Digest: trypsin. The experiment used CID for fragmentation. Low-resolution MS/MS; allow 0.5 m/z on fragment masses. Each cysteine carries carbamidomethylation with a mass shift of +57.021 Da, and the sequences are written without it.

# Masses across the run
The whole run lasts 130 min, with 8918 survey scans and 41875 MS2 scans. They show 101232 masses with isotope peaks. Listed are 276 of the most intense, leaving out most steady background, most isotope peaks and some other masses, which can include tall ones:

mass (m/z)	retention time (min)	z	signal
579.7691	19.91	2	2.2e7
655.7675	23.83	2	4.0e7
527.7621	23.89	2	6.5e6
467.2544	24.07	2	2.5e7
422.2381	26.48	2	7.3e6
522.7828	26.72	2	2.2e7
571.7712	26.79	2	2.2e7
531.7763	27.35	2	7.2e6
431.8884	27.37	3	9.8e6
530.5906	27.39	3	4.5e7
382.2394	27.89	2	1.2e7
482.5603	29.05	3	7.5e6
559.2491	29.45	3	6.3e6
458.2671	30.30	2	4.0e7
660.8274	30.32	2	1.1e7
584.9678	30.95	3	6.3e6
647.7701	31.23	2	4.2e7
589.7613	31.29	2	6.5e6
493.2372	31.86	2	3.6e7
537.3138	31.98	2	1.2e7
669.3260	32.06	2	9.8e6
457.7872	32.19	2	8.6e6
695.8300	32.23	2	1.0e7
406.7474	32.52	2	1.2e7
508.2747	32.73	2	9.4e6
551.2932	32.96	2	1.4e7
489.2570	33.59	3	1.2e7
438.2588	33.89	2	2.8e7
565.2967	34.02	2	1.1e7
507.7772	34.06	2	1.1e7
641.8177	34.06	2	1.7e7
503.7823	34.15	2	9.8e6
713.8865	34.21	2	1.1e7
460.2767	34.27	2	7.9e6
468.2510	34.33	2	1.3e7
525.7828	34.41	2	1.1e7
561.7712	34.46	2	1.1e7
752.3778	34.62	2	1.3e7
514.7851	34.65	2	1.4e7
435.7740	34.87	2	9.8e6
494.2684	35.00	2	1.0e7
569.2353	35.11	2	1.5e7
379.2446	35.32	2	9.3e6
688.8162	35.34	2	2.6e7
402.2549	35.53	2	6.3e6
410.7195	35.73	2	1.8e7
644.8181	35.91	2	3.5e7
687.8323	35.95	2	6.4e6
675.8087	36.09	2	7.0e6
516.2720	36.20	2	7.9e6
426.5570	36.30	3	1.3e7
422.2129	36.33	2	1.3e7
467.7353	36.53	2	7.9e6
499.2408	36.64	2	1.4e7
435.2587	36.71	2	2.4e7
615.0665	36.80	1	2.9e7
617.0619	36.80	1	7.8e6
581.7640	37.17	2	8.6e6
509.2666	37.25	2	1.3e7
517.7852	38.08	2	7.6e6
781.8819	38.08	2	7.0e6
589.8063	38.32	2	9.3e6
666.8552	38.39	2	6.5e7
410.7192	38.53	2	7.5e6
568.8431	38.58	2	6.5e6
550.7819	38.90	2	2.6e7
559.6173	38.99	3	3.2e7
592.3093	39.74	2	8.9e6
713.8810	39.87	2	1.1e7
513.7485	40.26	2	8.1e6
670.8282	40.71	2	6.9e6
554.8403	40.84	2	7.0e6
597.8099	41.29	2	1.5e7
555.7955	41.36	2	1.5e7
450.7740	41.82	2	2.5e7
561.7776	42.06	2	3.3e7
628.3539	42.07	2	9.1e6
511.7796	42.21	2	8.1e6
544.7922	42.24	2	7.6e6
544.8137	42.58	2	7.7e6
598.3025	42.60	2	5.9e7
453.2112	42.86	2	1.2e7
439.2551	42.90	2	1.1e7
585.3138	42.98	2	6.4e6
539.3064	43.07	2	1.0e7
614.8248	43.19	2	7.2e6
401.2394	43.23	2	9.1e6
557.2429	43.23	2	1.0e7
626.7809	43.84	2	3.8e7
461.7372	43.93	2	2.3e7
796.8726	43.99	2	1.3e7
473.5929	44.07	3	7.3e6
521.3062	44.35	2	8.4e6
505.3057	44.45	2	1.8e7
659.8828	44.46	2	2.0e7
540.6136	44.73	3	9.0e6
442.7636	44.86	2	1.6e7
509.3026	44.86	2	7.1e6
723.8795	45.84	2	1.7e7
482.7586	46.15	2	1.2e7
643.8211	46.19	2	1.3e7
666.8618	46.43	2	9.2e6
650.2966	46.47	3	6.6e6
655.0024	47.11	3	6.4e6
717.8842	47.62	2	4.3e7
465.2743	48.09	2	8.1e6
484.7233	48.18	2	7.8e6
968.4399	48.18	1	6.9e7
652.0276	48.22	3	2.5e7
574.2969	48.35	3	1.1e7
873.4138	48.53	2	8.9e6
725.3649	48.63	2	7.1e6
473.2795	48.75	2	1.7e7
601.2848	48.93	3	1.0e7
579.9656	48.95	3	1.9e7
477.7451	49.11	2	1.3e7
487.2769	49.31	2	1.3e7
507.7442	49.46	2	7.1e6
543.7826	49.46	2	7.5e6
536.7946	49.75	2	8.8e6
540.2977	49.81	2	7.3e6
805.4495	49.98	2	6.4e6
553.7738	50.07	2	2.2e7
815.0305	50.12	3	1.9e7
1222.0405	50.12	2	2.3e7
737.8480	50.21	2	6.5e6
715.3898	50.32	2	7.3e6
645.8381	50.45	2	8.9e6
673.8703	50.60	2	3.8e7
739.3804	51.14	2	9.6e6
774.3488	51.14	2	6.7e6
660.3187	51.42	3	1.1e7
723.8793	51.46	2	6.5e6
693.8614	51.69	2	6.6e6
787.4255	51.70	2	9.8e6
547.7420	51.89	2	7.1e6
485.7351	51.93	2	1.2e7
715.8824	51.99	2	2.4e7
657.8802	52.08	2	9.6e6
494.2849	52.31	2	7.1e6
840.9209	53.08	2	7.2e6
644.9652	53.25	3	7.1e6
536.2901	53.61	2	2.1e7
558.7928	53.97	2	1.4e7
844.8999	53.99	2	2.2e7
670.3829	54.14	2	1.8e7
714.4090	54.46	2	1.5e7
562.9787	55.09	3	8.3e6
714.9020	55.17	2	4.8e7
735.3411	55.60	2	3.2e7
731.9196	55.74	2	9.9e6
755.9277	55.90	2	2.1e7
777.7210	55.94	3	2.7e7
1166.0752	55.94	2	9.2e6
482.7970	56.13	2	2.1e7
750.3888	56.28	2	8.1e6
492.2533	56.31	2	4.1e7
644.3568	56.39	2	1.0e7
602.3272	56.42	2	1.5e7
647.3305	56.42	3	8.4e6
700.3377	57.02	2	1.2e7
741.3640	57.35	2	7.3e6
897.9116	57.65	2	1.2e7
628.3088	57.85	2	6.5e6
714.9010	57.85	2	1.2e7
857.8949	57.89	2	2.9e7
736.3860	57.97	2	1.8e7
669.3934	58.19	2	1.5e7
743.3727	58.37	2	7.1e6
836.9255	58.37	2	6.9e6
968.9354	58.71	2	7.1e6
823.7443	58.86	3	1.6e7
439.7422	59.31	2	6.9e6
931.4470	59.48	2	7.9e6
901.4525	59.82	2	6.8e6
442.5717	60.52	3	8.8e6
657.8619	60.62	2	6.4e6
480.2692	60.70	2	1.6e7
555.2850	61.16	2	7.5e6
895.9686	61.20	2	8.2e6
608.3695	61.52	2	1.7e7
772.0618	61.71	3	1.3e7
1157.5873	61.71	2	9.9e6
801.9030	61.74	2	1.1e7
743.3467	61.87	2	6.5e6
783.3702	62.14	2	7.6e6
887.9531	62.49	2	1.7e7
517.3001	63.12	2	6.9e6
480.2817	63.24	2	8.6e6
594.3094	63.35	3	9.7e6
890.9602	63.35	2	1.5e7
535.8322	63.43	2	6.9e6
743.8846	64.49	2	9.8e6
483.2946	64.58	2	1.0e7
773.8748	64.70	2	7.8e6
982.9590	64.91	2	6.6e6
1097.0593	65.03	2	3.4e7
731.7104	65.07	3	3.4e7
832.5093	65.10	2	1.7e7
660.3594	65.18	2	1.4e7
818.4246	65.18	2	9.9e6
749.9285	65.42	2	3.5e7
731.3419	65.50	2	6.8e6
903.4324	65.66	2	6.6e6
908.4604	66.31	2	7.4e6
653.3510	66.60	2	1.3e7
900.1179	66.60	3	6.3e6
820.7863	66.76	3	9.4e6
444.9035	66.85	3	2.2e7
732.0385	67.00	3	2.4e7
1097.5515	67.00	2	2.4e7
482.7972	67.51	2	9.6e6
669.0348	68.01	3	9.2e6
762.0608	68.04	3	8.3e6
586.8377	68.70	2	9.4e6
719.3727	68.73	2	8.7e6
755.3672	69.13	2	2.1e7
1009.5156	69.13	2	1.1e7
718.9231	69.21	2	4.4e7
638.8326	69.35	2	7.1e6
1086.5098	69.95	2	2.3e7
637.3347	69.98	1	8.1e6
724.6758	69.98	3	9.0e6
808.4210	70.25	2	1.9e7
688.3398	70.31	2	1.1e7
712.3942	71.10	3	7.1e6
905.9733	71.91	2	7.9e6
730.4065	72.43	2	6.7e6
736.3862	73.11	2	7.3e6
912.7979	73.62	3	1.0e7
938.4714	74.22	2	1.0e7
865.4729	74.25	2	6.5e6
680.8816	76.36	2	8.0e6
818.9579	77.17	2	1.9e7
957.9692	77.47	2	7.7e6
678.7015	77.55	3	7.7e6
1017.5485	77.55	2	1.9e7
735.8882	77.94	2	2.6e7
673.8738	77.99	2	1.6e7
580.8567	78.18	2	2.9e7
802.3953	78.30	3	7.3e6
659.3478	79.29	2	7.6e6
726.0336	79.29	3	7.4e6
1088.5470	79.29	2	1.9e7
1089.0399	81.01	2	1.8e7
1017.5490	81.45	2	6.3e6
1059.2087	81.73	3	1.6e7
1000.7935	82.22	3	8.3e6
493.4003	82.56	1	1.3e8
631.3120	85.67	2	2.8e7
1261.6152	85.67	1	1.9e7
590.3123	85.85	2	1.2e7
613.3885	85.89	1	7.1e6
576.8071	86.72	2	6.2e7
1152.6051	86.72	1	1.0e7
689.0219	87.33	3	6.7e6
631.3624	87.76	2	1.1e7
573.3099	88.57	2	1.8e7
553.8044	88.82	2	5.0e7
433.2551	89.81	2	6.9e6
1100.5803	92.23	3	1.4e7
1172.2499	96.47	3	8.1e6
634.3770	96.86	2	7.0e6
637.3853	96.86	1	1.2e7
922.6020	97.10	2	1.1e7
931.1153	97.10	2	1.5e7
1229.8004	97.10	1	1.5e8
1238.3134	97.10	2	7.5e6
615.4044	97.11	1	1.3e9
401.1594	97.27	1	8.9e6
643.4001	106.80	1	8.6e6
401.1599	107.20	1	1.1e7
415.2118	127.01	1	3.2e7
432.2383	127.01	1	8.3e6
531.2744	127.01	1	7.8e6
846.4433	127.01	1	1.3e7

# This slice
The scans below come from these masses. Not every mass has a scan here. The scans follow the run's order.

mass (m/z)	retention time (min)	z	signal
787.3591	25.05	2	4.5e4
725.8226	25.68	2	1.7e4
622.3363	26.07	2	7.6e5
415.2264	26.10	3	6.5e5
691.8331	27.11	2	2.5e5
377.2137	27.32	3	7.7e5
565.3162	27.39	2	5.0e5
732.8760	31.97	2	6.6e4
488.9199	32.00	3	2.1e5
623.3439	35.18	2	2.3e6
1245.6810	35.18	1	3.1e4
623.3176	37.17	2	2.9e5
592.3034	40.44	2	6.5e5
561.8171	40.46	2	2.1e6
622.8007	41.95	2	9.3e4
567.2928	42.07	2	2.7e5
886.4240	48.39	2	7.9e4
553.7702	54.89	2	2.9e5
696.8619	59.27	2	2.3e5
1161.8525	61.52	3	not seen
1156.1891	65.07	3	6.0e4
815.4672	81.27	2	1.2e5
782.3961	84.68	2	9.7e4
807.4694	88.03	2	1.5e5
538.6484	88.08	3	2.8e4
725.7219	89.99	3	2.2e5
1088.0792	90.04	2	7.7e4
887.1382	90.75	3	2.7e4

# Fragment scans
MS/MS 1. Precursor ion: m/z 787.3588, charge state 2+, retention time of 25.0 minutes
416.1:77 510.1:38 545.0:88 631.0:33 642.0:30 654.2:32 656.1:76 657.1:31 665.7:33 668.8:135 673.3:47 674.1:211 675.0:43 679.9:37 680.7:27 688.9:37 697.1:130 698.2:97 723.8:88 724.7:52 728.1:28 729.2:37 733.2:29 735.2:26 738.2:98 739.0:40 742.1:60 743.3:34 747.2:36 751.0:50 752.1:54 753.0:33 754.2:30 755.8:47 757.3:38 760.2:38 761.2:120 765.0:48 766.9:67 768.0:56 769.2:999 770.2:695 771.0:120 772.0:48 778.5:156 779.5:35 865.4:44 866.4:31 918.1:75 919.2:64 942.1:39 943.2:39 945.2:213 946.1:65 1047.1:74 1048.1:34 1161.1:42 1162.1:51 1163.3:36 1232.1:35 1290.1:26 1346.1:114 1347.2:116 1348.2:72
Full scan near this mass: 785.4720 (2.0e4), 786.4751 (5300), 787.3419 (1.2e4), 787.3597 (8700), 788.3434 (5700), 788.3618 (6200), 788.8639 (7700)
Fragment ions: {"416.1": "y3", "510.1": "b6-NH3", "545.0": "y4", "674.1": "y5", "675.0": "y5 iso1", "738.2": "y13 2+", "918.1": "y7", "1047.1": "y8", "1048.1": "y8 iso1", "1161.1": "y9", "1346.1": "y12", "1347.2": "y12 iso1"}
Best candidate: VQGGANEEDEELQR (0.99)

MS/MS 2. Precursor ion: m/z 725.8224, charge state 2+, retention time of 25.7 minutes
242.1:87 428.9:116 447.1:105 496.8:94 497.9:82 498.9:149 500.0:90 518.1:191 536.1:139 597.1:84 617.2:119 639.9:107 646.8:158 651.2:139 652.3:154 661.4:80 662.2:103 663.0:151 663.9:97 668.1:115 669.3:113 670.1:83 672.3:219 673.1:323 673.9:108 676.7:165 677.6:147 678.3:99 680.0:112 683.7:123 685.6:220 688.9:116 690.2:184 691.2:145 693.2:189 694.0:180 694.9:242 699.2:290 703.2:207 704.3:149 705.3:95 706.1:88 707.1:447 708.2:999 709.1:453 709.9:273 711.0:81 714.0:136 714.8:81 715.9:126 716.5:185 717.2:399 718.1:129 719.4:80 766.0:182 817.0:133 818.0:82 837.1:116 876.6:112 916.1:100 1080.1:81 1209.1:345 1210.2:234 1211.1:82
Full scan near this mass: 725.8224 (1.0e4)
Fragment ions: {"242.1": "b2", "518.1": "y4-H2O", "536.1": "y4", "597.1": "b5-NH3", "651.2": "y5", "668.1": "b6-NH3", "716.5": "parent-H2O 2+", "766.0": "y6", "837.1": "y7", "1080.1": "y9", "1209.1": "y10", "1210.2": "y10 iso1"}
Best candidate: IQEENADDEIM[Oxidation]K (0.99)

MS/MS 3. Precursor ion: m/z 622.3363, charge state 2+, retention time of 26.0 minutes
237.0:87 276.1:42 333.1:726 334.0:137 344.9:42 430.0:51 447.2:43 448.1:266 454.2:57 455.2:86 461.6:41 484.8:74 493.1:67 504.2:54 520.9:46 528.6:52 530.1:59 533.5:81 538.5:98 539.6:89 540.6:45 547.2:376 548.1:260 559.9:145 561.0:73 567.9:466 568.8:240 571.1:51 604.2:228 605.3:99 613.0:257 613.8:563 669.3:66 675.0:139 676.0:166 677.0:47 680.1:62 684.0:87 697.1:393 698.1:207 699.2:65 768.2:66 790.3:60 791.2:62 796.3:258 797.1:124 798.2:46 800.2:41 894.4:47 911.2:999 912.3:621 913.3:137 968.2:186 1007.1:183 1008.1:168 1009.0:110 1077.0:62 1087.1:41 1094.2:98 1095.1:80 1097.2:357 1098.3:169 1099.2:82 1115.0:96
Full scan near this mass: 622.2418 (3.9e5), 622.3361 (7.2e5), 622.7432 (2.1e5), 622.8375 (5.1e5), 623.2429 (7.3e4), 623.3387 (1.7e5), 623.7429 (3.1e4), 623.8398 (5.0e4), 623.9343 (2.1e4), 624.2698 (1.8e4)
Fragment ions: {"276.1": "y2", "333.1": "y3", "430.0": "y4-H2O", "448.1": "y4", "455.2": "b4", "530.1": "y5-NH3", "547.2": "y5", "567.9": "b5", "613.0": "parent-H2O 2+", "676.0": "y6", "677.0": "y6 iso1", "680.1": "b6-NH3", "697.1": "b6", "698.1": "b6 iso1", "768.2": "a7", "796.3": "b7", "797.1": "b7 iso1", "911.2": "b8", "912.3": "b8 iso1", "968.2": "b9", "1097.2": "b10", "1098.3": "b10 iso1"}
Best candidate: RGQILEVDGEK (0.99)

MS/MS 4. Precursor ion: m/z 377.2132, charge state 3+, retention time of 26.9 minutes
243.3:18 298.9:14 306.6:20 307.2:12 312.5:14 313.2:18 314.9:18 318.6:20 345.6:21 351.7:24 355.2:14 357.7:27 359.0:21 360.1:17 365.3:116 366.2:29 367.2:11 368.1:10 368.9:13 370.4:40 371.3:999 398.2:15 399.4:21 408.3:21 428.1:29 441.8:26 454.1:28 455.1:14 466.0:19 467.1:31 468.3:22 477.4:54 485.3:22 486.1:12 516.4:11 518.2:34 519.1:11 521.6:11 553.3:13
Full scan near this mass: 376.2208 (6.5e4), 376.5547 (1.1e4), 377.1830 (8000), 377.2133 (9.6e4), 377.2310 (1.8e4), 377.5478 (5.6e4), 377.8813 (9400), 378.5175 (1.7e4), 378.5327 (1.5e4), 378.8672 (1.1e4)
Fragment ions: {"306.6": "y6 2+", "351.7": "b6 2+", "408.3": "b7 2+", "428.1": "y4", "518.2": "b4", "519.1": "b4 iso1"}
Best candidate: KYPEPSLAPK (0.75); or something unlisted (0.25)

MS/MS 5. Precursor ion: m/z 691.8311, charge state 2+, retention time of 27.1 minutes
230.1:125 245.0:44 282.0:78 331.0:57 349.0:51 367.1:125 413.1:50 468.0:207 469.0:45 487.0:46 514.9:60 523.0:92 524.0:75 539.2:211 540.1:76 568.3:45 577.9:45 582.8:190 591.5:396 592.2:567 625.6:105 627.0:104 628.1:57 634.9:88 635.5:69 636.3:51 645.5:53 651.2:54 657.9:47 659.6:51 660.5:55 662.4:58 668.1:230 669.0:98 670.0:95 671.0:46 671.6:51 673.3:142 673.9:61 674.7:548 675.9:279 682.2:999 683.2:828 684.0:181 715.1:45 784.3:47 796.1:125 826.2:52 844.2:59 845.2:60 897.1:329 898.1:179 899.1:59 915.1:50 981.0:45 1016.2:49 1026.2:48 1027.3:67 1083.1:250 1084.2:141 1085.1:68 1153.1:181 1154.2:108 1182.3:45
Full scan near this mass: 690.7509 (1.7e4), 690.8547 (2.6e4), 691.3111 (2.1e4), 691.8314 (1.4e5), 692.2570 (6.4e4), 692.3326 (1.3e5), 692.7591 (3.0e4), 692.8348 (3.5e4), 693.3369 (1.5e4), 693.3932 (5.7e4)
Fragment ions: {"230.1": "y2", "282.0": "b3-H2O", "349.0": "y3-H2O", "367.1": "y3", "468.0": "y4 or b5-H2O", "539.2": "y5", "540.1": "y5 iso1", "582.8": "y11-H2O 2+", "592.2": "y11 2+", "625.6": "b12 2+", "651.2": "y6-NH3", "668.1": "y6", "669.0": "y6 iso1", "715.1": "b7", "796.1": "y7", "826.2": "b8-H2O", "844.2": "b8", "897.1": "y8", "898.1": "y8 iso1", "915.1": "b9", "1016.2": "b10", "1026.2": "y9", "1083.1": "y10", "1084.2": "y10 iso1", "1153.1": "b11", "1154.2": "b11 iso1", "1182.3": "y11"}
Best candidate: ISVGETQEATHPN (0.99)

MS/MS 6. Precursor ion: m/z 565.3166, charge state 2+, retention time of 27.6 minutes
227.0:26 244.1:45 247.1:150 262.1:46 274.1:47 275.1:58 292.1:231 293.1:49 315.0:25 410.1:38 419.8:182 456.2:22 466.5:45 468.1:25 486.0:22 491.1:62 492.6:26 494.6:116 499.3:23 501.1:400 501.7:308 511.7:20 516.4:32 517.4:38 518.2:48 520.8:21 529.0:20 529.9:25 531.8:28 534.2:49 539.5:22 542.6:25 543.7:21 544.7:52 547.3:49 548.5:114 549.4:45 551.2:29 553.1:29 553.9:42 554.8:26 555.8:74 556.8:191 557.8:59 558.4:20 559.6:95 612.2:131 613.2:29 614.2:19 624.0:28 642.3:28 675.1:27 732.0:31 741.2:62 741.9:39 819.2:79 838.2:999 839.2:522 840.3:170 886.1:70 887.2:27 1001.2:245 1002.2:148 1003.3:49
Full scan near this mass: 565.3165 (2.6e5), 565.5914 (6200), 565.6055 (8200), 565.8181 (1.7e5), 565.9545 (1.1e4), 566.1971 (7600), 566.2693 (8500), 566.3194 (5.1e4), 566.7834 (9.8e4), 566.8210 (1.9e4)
Fragment ions: {"244.1": "y2", "274.1": "b2-H2O", "292.1": "b2", "315.0": "y3", "410.1": "y4-H2O", "419.8": "y8 2+", "501.7": "y9 2+", "518.2": "b4", "612.2": "y6", "613.2": "y6 iso1", "741.2": "y7", "838.2": "y8", "839.2": "y8 iso1", "886.1": "b8", "887.2": "b8 iso1", "1001.2": "y9", "1002.2": "y9 iso1"}
Best candidate: KYPEPSLAPK (0.99)

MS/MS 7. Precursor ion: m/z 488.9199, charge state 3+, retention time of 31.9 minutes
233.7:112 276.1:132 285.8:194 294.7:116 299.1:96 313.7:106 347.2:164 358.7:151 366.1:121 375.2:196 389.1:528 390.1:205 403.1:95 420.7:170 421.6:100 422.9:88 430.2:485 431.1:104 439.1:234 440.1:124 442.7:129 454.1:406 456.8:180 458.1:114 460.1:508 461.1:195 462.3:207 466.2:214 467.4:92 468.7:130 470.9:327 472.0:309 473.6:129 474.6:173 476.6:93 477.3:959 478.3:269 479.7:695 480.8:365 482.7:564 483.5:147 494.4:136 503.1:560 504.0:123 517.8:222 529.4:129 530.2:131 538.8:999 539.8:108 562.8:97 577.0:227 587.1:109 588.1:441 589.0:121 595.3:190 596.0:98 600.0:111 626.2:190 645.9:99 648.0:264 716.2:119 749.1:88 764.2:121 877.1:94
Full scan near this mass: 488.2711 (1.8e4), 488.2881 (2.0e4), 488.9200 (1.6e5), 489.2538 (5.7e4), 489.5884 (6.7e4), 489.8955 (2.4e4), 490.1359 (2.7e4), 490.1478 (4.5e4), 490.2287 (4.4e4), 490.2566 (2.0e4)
Fragment ions: {"276.1": "y2", "358.7": "y6 2+", "375.2": "b7 2+", "389.1": "y3", "430.2": "b8-H2O 2+", "439.1": "b8 2+", "460.1": "y4", "461.1": "y4 iso1", "503.1": "b9 2+", "538.8": "b10 2+", "588.1": "y5", "589.0": "y5 iso1", "595.3": "b11 2+", "645.9": "b12 2+", "648.0": "b6", "716.2": "y6", "749.1": "b7", "877.1": "b8"}
Best candidate: KGADEFTQQALTR (0.99)

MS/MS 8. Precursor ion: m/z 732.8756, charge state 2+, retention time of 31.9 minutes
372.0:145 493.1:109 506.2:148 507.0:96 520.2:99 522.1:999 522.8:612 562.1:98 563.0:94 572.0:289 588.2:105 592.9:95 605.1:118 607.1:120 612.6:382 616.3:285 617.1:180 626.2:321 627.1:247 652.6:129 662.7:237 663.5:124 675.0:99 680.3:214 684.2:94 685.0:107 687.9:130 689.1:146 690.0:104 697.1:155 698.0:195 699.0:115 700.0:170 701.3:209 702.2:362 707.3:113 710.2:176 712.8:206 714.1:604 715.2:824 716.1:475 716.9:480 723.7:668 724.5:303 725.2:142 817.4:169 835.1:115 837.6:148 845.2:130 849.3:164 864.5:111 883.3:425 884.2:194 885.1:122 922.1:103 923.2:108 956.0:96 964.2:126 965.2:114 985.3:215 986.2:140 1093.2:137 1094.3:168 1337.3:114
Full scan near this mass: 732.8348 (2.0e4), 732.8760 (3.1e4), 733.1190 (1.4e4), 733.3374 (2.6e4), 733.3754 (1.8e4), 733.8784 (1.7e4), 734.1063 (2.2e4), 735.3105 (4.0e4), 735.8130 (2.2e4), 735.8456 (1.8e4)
Fragment ions: {"372.0": "b4", "588.2": "y5", "605.1": "y10 2+", "723.7": "parent-H2O 2+", "817.4": "y7"}
Best candidate: KGADEFTQQALTR (0.90)

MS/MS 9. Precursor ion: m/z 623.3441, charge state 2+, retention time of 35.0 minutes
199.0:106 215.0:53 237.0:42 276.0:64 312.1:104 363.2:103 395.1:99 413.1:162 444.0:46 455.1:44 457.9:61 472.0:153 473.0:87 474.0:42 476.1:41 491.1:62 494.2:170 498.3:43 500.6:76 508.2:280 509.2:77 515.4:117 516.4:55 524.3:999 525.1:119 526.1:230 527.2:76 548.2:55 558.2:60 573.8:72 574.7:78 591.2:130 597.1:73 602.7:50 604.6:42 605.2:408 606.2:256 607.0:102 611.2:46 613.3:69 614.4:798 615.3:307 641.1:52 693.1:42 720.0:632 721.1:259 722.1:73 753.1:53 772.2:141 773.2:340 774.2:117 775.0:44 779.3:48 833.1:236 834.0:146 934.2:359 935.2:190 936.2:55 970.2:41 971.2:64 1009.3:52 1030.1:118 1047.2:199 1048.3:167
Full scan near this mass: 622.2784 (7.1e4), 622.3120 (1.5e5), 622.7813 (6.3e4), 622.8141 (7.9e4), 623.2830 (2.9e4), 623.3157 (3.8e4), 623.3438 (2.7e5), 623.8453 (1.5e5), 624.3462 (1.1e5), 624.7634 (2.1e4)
Fragment ions: {"199.0": "b2", "276.0": "y2", "312.1": "b3", "363.2": "y3", "395.1": "b4-H2O", "413.1": "b4", "491.1": "y4", "508.2": "b5-H2O", "509.2": "b5-H2O iso1", "524.3": "y9 2+", "526.1": "b5", "527.2": "b5 iso1", "573.8": "y10 2+", "605.2": "y5", "614.4": "parent-H2O 2+", "641.1": "b6", "720.0": "y6", "721.1": "y6 iso1", "833.1": "y7", "834.0": "y7 iso1", "934.2": "y8", "935.2": "y8 iso1", "970.2": "b9", "1047.2": "y9", "1048.3": "y9 iso1"}
Best candidate: VVLTIDNQSTR (0.99)

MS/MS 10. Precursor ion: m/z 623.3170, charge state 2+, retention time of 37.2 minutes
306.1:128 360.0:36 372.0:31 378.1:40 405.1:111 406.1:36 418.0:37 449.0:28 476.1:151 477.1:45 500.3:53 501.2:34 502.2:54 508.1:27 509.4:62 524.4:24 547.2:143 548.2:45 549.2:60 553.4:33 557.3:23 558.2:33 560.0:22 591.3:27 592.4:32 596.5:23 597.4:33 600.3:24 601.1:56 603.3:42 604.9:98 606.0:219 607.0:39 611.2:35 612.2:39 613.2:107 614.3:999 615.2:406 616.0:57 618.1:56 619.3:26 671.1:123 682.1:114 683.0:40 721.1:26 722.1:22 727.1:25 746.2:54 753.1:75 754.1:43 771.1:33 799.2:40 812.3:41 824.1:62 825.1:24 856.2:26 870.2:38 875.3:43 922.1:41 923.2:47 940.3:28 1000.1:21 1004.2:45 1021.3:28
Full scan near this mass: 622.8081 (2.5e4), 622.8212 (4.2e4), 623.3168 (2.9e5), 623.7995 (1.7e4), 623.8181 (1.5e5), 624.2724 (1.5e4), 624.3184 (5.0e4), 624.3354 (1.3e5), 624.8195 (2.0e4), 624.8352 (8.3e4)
Fragment ions: {"306.1": "y2", "405.1": "y3", "406.1": "y3 iso1", "476.1": "y4", "477.1": "y4 iso1", "547.2": "y5", "548.2": "y5 iso1", "601.1": "y6-NH3", "611.2": "b5-NH3", "614.3": "parent-H2O 2+", "618.1": "y6", "619.3": "y6 iso1", "671.1": "a6", "682.1": "b6-NH3", "683.0": "b6-NH3 iso1", "746.2": "y7", "753.1": "b7-NH3", "754.1": "b7-NH3 iso1", "875.3": "y8", "940.3": "b9"}
Best candidate: QLEEQAAAVMR (0.99)

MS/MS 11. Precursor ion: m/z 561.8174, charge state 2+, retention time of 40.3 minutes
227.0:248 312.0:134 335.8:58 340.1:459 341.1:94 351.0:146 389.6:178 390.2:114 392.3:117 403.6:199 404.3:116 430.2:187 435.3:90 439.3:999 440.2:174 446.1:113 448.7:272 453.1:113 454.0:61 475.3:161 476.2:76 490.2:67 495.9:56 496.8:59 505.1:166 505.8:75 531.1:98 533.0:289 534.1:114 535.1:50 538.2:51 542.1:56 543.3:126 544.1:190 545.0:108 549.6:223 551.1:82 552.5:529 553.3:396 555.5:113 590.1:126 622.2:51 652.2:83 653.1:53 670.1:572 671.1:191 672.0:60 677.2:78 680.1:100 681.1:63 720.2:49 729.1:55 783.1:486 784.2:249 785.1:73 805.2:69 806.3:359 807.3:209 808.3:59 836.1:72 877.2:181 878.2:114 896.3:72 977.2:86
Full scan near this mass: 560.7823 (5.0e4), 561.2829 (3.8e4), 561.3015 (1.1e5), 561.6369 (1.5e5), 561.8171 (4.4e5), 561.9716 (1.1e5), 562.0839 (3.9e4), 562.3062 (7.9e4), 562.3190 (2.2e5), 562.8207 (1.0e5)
Fragment ions: {"227.0": "b2", "312.0": "a3", "340.1": "b3", "392.3": "y8 2+", "446.1": "y5", "448.7": "y9 2+", "453.1": "b4", "505.1": "y10 2+", "533.0": "y6", "534.1": "y6 iso1", "552.5": "parent-H2O 2+", "590.1": "b5", "652.2": "y7-H2O", "670.1": "y7", "671.1": "y7 iso1", "677.2": "b6", "783.1": "y8", "784.2": "y8 iso1", "805.2": "b8", "896.3": "y9"}
Best candidate: [Acetyl]-ALILHSGAGNK (0.99)

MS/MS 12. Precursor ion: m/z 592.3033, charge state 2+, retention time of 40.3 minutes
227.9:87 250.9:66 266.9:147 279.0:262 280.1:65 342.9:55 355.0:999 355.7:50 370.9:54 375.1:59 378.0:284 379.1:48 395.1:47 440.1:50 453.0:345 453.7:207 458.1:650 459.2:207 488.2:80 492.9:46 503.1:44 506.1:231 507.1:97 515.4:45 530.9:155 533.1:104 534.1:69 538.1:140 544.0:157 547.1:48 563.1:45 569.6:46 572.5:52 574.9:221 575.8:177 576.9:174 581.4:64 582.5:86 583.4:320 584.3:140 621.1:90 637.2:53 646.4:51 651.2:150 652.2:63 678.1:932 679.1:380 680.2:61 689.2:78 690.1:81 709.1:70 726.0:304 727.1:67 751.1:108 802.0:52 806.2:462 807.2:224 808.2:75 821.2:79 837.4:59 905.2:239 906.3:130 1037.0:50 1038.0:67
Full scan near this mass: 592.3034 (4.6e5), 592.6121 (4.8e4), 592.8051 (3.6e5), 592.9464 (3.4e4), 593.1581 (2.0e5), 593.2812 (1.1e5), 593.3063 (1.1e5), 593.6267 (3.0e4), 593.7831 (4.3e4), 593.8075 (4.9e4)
Fragment ions: {"250.9": "a2", "279.0": "b2", "378.0": "b3", "379.1": "b3 iso1", "440.1": "y4-H2O", "453.0": "y8 2+", "458.1": "y4", "459.2": "y4 iso1", "506.1": "b4", "507.1": "b4 iso1", "563.1": "b5", "583.4": "parent-H2O 2+", "621.1": "y5", "678.1": "y6", "679.1": "y6 iso1", "709.1": "b6-NH3", "726.0": "b6", "727.1": "b6 iso1", "806.2": "y7", "807.2": "y7 iso1", "905.2": "y8"}
Best candidate: YDVQGYPTIK (0.99)

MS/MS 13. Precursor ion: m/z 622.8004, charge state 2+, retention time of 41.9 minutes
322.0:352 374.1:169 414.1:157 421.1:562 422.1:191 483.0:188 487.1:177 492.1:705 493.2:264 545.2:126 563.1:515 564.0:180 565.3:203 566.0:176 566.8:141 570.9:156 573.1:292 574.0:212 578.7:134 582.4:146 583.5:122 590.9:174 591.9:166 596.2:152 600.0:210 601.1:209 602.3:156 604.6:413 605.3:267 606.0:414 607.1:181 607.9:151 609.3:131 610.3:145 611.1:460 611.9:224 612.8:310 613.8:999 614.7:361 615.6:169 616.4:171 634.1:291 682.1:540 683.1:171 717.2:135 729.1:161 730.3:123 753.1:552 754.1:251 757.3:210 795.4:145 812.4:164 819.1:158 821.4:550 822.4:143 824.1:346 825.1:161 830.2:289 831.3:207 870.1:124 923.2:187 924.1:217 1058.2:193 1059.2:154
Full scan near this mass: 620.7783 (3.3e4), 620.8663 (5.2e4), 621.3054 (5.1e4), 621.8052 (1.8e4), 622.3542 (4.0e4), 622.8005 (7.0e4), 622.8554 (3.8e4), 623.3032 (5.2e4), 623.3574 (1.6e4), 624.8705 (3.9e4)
Fragment ions: {"322.0": "y2", "421.1": "y3", "422.1": "y3 iso1", "483.0": "b4", "492.1": "y4", "493.2": "y4 iso1", "563.1": "y5", "564.0": "y5 iso1", "611.1": "b5", "611.9": "b5 iso1", "613.8": "parent-H2O 2+", "634.1": "y6", "682.1": "b6", "683.1": "b6 iso1", "753.1": "b7", "754.1": "b7 iso1", "824.1": "b8", "825.1": "b8 iso1"}
Best candidate: [Gln->pyro-Glu]-QLEEQAAAVM[Oxidation]R (0.90)

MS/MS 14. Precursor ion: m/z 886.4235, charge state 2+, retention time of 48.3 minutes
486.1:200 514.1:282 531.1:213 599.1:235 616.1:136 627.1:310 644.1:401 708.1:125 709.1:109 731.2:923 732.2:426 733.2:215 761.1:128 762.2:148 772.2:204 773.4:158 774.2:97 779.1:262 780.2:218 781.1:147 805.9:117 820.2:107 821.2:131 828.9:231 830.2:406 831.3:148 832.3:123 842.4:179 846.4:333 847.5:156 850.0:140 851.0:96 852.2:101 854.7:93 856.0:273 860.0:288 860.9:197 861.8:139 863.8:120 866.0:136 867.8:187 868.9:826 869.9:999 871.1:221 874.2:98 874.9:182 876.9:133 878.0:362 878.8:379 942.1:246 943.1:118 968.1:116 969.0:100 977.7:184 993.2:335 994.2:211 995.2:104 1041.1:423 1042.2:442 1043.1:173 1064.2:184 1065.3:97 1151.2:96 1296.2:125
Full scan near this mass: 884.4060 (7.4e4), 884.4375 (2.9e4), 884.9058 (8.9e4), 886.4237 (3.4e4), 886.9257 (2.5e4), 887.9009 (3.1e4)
Fragment ions: {"708.1": "b7", "731.2": "y7", "732.2": "y7 iso1", "761.1": "b8-H2O", "779.1": "b8", "828.9": "y16 2+", "830.2": "y8", "831.3": "y8 iso1", "942.1": "b9", "943.1": "b9 iso1", "993.2": "y9", "994.2": "y9 iso1", "1041.1": "b10", "1064.2": "y10", "1065.3": "y10 iso1", "1151.2": "y11"}
Best candidate: DPYTGSSAYVPAEISSK (0.90)

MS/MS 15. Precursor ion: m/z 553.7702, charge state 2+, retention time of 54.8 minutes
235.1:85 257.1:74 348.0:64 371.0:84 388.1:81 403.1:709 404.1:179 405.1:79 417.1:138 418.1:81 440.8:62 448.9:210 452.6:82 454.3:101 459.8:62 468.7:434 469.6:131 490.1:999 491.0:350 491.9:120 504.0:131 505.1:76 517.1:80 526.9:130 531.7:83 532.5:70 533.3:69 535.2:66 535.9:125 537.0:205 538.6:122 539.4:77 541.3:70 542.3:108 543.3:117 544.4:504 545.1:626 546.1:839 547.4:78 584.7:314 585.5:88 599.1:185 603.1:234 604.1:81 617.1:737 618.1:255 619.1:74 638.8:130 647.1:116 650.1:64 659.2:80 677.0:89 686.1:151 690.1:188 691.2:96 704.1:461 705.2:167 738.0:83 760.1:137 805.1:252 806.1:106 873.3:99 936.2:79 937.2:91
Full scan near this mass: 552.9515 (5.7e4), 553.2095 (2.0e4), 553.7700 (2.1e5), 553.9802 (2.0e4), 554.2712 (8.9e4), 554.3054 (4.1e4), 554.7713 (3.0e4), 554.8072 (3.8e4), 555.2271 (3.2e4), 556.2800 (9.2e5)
Fragment ions: {"403.1": "y3", "404.1": "y3 iso1", "417.1": "b4", "468.7": "y8 2+", "490.1": "y4", "491.0": "y4 iso1", "504.0": "b5", "544.4": "parent-H2O 2+", "599.1": "b6-H2O", "603.1": "y5", "604.1": "y5 iso1", "617.1": "b6", "618.1": "b6 iso1", "686.1": "b7-H2O", "690.1": "y6", "691.2": "y6 iso1", "704.1": "b7", "705.2": "b7 iso1", "805.1": "y7", "806.1": "y7 iso1", "936.2": "y8"}
Best candidate: GLMDSLSPMR (0.99)

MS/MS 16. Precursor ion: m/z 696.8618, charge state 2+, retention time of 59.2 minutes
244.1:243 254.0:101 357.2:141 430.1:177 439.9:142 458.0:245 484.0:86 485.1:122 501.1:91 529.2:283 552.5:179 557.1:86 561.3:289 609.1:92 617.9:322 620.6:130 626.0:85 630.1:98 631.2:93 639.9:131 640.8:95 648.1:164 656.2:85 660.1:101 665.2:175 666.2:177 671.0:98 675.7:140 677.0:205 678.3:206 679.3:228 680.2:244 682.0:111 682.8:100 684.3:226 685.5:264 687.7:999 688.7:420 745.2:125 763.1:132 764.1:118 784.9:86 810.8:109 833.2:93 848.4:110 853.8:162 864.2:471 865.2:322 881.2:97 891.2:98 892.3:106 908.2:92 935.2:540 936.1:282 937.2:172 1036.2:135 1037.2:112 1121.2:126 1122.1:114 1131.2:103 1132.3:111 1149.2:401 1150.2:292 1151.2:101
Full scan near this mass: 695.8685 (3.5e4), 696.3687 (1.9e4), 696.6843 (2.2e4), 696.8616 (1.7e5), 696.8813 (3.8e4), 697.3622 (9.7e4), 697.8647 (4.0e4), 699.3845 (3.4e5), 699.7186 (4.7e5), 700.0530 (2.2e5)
Fragment ions: {"244.1": "y2 or a3", "254.0": "b3-H2O", "357.2": "y3", "430.1": "a4", "439.9": "b4-H2O", "458.0": "b4", "485.1": "y4", "501.1": "a5", "529.2": "b5", "561.3": "y9 2+", "617.9": "y10 2+", "630.1": "b6 or y5-H2O", "648.1": "y5", "687.7": "parent-H2O 2+", "745.2": "b7", "763.1": "y6", "864.2": "y7", "865.2": "y7 iso1", "908.2": "b8", "935.2": "y8", "936.1": "y8 iso1", "1036.2": "b9", "1037.2": "b9 iso1", "1121.2": "y9", "1132.3": "b10-NH3", "1149.2": "b10", "1150.2": "b10 iso1"}
Best candidate: ASLWATDYQLPK (0.99)

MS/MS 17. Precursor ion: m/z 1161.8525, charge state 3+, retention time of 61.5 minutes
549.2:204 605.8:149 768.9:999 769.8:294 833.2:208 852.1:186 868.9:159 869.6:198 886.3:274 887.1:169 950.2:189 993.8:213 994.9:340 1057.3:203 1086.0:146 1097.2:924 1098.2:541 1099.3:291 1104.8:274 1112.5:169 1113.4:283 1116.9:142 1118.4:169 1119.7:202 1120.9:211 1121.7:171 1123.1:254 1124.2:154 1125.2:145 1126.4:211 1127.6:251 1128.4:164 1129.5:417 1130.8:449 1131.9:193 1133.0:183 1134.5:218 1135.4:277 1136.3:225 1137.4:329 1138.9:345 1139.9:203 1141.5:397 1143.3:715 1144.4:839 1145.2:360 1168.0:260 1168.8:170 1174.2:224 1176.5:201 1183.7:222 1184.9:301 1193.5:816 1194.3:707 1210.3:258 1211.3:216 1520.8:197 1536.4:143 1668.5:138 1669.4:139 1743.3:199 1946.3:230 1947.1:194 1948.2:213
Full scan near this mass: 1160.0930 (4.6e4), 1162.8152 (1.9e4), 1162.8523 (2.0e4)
Fragment ions: {"549.2": "y11 2+", "605.8": "y12 2+", "768.9": "y15 2+", "833.2": "y16 2+", "852.1": "b7", "868.9": "y17 2+", "886.3": "y9", "887.1": "y9 iso1", "950.2": "y18 2+ or b8-NH3", "993.8": "y19 2+", "1097.2": "y11", "1098.2": "y11 iso1", "1137.4": "y21 2+", "1193.5": "b21 2+", "1210.3": "y12", "1211.3": "y12 iso1", "1536.4": "y15", "1668.5": "b31 2+"}
Best candidate: ICM[Oxidation]SESQDGGQTWSYAEPTQLPNPNSGIDGVK as its M+1 isotope (0.60); or ICM[Oxidation]SESQDGGQ[Deamidated]TWSYAEPTQLPNPNSGIDGVK (0.10); or ICM[Oxidation]SESQDGGQ[Deamidated]TWSYAEPTQLPNPNSGLDGVK (0.10); or ICM[Oxidation]SESQ[Deamidated]DGGQTWSYAEPTQLPNPNSGIDGVK (0.05); or something unlisted (0.15)

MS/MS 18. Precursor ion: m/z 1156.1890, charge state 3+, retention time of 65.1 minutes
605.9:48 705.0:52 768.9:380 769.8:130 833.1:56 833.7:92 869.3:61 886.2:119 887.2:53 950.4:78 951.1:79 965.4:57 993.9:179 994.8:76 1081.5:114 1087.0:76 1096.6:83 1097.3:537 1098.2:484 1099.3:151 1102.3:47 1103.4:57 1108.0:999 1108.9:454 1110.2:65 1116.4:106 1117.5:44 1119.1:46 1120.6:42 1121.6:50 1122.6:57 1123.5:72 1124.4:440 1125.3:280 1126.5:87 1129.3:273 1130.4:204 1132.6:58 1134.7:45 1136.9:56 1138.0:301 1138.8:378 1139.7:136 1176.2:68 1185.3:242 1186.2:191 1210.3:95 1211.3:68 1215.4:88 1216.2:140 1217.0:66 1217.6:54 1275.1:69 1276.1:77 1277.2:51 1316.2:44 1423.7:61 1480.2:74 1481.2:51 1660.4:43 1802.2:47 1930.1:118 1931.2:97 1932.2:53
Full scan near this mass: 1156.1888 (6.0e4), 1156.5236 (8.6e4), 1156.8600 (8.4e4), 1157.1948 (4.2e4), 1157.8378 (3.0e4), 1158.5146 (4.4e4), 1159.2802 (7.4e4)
Fragment ions: {"605.9": "y12 2+", "768.9": "y15 2+", "833.7": "y16 2+", "886.2": "y9", "887.2": "y9 iso1", "950.4": "y18 2+", "951.1": "b8", "993.9": "y19 2+", "1087.0": "y20 2+", "1097.3": "y11", "1129.3": "b20 2+ or y21-NH3 2+", "1138.0": "y21 2+", "1185.3": "b21 2+", "1210.3": "y12", "1211.3": "y12 iso1", "1316.2": "y25 2+", "1423.7": "y27 2+", "1480.2": "b13", "1481.2": "b13 iso1"}
Best candidate: ICMSESQDGGQTWSYAEPTQLPNPNSGIDGVK (0.85); or something unlisted (0.15)

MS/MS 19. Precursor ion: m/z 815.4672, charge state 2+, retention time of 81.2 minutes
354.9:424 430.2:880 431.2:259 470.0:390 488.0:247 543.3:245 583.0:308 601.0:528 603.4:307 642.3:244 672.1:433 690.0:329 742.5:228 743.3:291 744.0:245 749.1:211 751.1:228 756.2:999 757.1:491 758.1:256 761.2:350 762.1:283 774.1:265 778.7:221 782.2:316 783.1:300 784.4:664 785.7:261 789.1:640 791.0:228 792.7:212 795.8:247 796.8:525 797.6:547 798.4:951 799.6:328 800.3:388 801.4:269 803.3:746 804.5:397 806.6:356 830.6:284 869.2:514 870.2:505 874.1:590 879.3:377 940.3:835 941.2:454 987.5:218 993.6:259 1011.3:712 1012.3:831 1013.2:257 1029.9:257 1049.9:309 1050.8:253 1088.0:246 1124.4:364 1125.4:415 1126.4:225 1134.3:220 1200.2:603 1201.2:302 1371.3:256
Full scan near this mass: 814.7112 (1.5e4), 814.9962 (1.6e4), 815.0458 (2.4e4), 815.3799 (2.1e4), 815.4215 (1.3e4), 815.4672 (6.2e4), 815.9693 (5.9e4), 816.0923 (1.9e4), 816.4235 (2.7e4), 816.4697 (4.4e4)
Fragment ions: {"354.9": "y3-H2O", "430.2": "y4", "431.2": "y4 iso1", "488.0": "b5-H2O", "543.3": "y5", "601.0": "b6-H2O", "642.3": "y6", "672.1": "b7-H2O", "690.0": "b7", "751.1": "y15 2+", "756.2": "y7", "757.1": "y7 iso1", "761.2": "b8", "806.6": "parent-H2O 2+", "869.2": "y8", "874.1": "b9", "940.3": "y9", "941.2": "y9 iso1", "1011.3": "y10", "1124.4": "y11", "1200.2": "b12", "1201.2": "b12 iso1"}
Best candidate: EGM[Oxidation]ATLAALNVLGIIK (0.99)

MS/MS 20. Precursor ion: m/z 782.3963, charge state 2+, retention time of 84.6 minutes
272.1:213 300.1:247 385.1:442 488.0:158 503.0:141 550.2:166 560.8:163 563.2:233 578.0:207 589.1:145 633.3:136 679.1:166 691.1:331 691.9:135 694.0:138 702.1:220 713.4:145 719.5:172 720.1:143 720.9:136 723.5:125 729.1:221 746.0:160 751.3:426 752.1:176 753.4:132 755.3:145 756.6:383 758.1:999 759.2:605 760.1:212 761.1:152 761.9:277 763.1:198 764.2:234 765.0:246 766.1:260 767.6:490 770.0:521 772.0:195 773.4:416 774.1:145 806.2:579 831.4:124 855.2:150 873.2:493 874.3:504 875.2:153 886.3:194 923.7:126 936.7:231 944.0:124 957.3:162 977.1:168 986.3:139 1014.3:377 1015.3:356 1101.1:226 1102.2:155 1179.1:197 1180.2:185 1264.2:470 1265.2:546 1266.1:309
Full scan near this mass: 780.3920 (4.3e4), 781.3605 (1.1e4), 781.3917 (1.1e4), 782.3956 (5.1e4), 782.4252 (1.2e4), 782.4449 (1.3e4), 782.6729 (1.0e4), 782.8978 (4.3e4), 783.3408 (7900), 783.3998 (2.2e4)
Fragment ions: {"272.1": "a2", "300.1": "b2", "385.1": "y3", "578.0": "b4", "691.1": "b5", "758.1": "y6", "759.2": "y6 iso1", "773.4": "parent-H2O 2+", "806.2": "b6", "855.2": "y7-H2O", "873.2": "y7", "986.3": "y8", "1264.2": "y10"}
Best candidate: WIYDLDPFEPLR (0.99)

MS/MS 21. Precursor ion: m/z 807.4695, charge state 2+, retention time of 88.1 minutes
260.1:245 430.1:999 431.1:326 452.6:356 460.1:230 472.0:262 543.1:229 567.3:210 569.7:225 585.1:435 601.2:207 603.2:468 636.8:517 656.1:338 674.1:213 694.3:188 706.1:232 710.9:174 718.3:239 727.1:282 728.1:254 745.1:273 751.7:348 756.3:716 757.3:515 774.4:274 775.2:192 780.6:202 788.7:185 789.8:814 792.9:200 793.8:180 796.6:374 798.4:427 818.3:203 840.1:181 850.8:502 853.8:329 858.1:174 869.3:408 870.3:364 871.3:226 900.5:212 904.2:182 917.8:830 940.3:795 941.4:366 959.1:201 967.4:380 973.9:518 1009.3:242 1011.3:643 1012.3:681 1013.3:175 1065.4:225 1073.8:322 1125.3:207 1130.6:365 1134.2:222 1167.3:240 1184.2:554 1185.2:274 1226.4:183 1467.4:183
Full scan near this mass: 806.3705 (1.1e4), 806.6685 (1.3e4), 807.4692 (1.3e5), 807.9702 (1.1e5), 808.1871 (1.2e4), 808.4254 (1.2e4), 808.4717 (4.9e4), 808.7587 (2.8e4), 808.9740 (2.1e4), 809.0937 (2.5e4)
Against scan 19, this peptide measures about 16.00 Da lighter. Shared peaks include that scan's y4, y5, y7, y8, y9 and y10. Shifted by that mass: scan 19's b7 to 674.1, b8 to 745.1, b9 to 858.1, b12 to 1184.2.
Fragment ions: {"260.1": "y2", "430.1": "y4", "431.1": "y4 iso1", "472.0": "b5-H2O", "543.1": "y5", "585.1": "b6-H2O", "603.2": "b6", "656.1": "b7-H2O", "674.1": "b7", "727.1": "b8-H2O", "745.1": "b8", "756.3": "y7", "798.4": "parent-H2O 2+", "858.1": "b9", "869.3": "y8", "940.3": "y9", "941.4": "y9 iso1", "1011.3": "y10", "1167.3": "b12-NH3", "1184.2": "b12", "1185.2": "b12 iso1"}
Best candidate: EGMATLAALNVLGIIK (0.99)

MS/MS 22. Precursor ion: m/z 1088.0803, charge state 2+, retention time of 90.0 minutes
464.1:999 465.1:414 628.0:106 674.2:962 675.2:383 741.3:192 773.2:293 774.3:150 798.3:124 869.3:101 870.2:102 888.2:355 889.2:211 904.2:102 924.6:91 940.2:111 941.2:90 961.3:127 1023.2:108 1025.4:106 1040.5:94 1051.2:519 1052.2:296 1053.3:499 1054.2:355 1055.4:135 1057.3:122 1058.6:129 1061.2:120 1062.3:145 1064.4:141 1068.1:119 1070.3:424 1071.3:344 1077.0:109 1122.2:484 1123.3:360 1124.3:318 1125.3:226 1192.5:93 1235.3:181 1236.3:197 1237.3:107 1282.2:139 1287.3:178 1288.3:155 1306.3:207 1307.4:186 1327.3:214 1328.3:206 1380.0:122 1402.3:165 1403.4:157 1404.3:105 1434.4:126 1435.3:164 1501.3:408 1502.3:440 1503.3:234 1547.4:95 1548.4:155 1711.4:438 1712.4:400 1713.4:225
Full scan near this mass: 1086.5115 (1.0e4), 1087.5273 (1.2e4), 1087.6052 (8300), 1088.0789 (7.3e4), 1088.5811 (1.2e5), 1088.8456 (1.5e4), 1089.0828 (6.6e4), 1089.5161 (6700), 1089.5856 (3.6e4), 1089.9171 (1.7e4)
Fragment ions: {"464.1": "y4", "465.1": "y4 iso1", "628.0": "b6", "674.2": "y6", "675.2": "y6 iso1", "741.3": "b7", "773.2": "y7", "774.3": "y7 iso1", "869.3": "b8", "870.2": "y8-H2O", "888.2": "y8", "889.2": "y8 iso1", "940.2": "b9", "1051.2": "y9", "1052.2": "y9 iso1", "1053.3": "b10", "1054.2": "b10 iso1", "1122.2": "y10", "1123.3": "y10 iso1", "1235.3": "y11", "1287.3": "b12", "1288.3": "b12 iso1", "1306.3": "y12", "1307.4": "y12 iso1", "1402.3": "b13", "1403.4": "b13 iso1", "1434.4": "y13", "1501.3": "b14", "1502.3": "b14 iso1", "1547.4": "y14", "1711.4": "b16", "1712.4": "b16 iso1"}
Best candidate: WVGGEVIQALAYDVPIPGYK (0.99)

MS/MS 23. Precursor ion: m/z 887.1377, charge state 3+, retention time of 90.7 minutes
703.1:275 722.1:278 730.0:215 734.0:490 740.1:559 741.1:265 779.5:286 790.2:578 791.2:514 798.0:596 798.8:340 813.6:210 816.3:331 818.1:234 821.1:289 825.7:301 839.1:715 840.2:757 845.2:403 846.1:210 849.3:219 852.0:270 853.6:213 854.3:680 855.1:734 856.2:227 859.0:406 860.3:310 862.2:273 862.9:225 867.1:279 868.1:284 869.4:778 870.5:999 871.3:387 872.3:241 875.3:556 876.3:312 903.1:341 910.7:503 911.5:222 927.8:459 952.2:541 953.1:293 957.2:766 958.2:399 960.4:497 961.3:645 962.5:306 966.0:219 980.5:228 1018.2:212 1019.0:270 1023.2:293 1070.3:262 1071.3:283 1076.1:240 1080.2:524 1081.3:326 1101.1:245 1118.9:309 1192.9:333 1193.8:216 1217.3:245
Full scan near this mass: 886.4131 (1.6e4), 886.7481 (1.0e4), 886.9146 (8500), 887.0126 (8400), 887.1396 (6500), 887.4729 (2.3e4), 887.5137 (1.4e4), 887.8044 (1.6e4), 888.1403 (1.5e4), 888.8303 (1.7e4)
Fragment ions: {"722.1": "y6-H2O", "740.1": "y6", "741.1": "y6 iso1", "790.2": "b15 2+", "839.1": "y7", "854.3": "b17 2+", "910.7": "y18 2+ or b18 2+", "952.2": "y8", "953.1": "y8 iso1", "960.4": "b19 2+", "1080.2": "y10", "1081.3": "y10 iso1", "1118.9": "b22 2+"}
Best candidate: LRDLLDISPALTEAAGAIVDDSFTR (0.90)

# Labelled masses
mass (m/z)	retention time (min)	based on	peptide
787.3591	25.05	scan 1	VQGGANEEDEELQR
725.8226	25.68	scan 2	IQEENADDEIM[Oxidation]K
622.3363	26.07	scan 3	RGQILEVDGEK
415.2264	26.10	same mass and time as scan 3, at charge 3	RGQILEVDGEK
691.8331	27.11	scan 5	ISVGETQEATHPN
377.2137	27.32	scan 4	KYPEPSLAPK (uncertain)
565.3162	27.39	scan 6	KYPEPSLAPK
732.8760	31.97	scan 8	KGADEFTQQALTR
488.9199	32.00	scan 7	KGADEFTQQALTR
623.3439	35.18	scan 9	VVLTIDNQSTR
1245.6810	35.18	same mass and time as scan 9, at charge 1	VVLTIDNQSTR
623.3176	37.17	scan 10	QLEEQAAAVMR
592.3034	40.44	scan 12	YDVQGYPTIK
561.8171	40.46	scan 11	[Acetyl]-ALILHSGAGNK
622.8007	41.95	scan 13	[Gln->pyro-Glu]-QLEEQAAAVM[Oxidation]R
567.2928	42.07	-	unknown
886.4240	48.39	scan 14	DPYTGSSAYVPAEISSK
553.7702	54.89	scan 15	GLMDSLSPMR
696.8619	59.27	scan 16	ASLWATDYQLPK
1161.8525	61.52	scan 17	ICM[Oxidation]SESQDGGQTWSYAEPTQLPNPNSGIDGVK as its M+1 isotope (modification uncertain)
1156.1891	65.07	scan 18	ICMSESQDGGQTWSYAEPTQLPNPNSGIDGVK
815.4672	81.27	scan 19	EGM[Oxidation]ATLAALNVLGIIK
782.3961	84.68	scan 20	WIYDLDPFEPLR
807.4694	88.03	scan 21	EGMATLAALNVLGIIK
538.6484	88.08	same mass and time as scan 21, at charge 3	EGMATLAALNVLGIIK
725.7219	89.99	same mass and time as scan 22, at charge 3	WVGGEVIQALAYDVPIPGYK
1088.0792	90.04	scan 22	WVGGEVIQALAYDVPIPGYK
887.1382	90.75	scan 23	LRDLLDISPALTEAAGAIVDDSFTR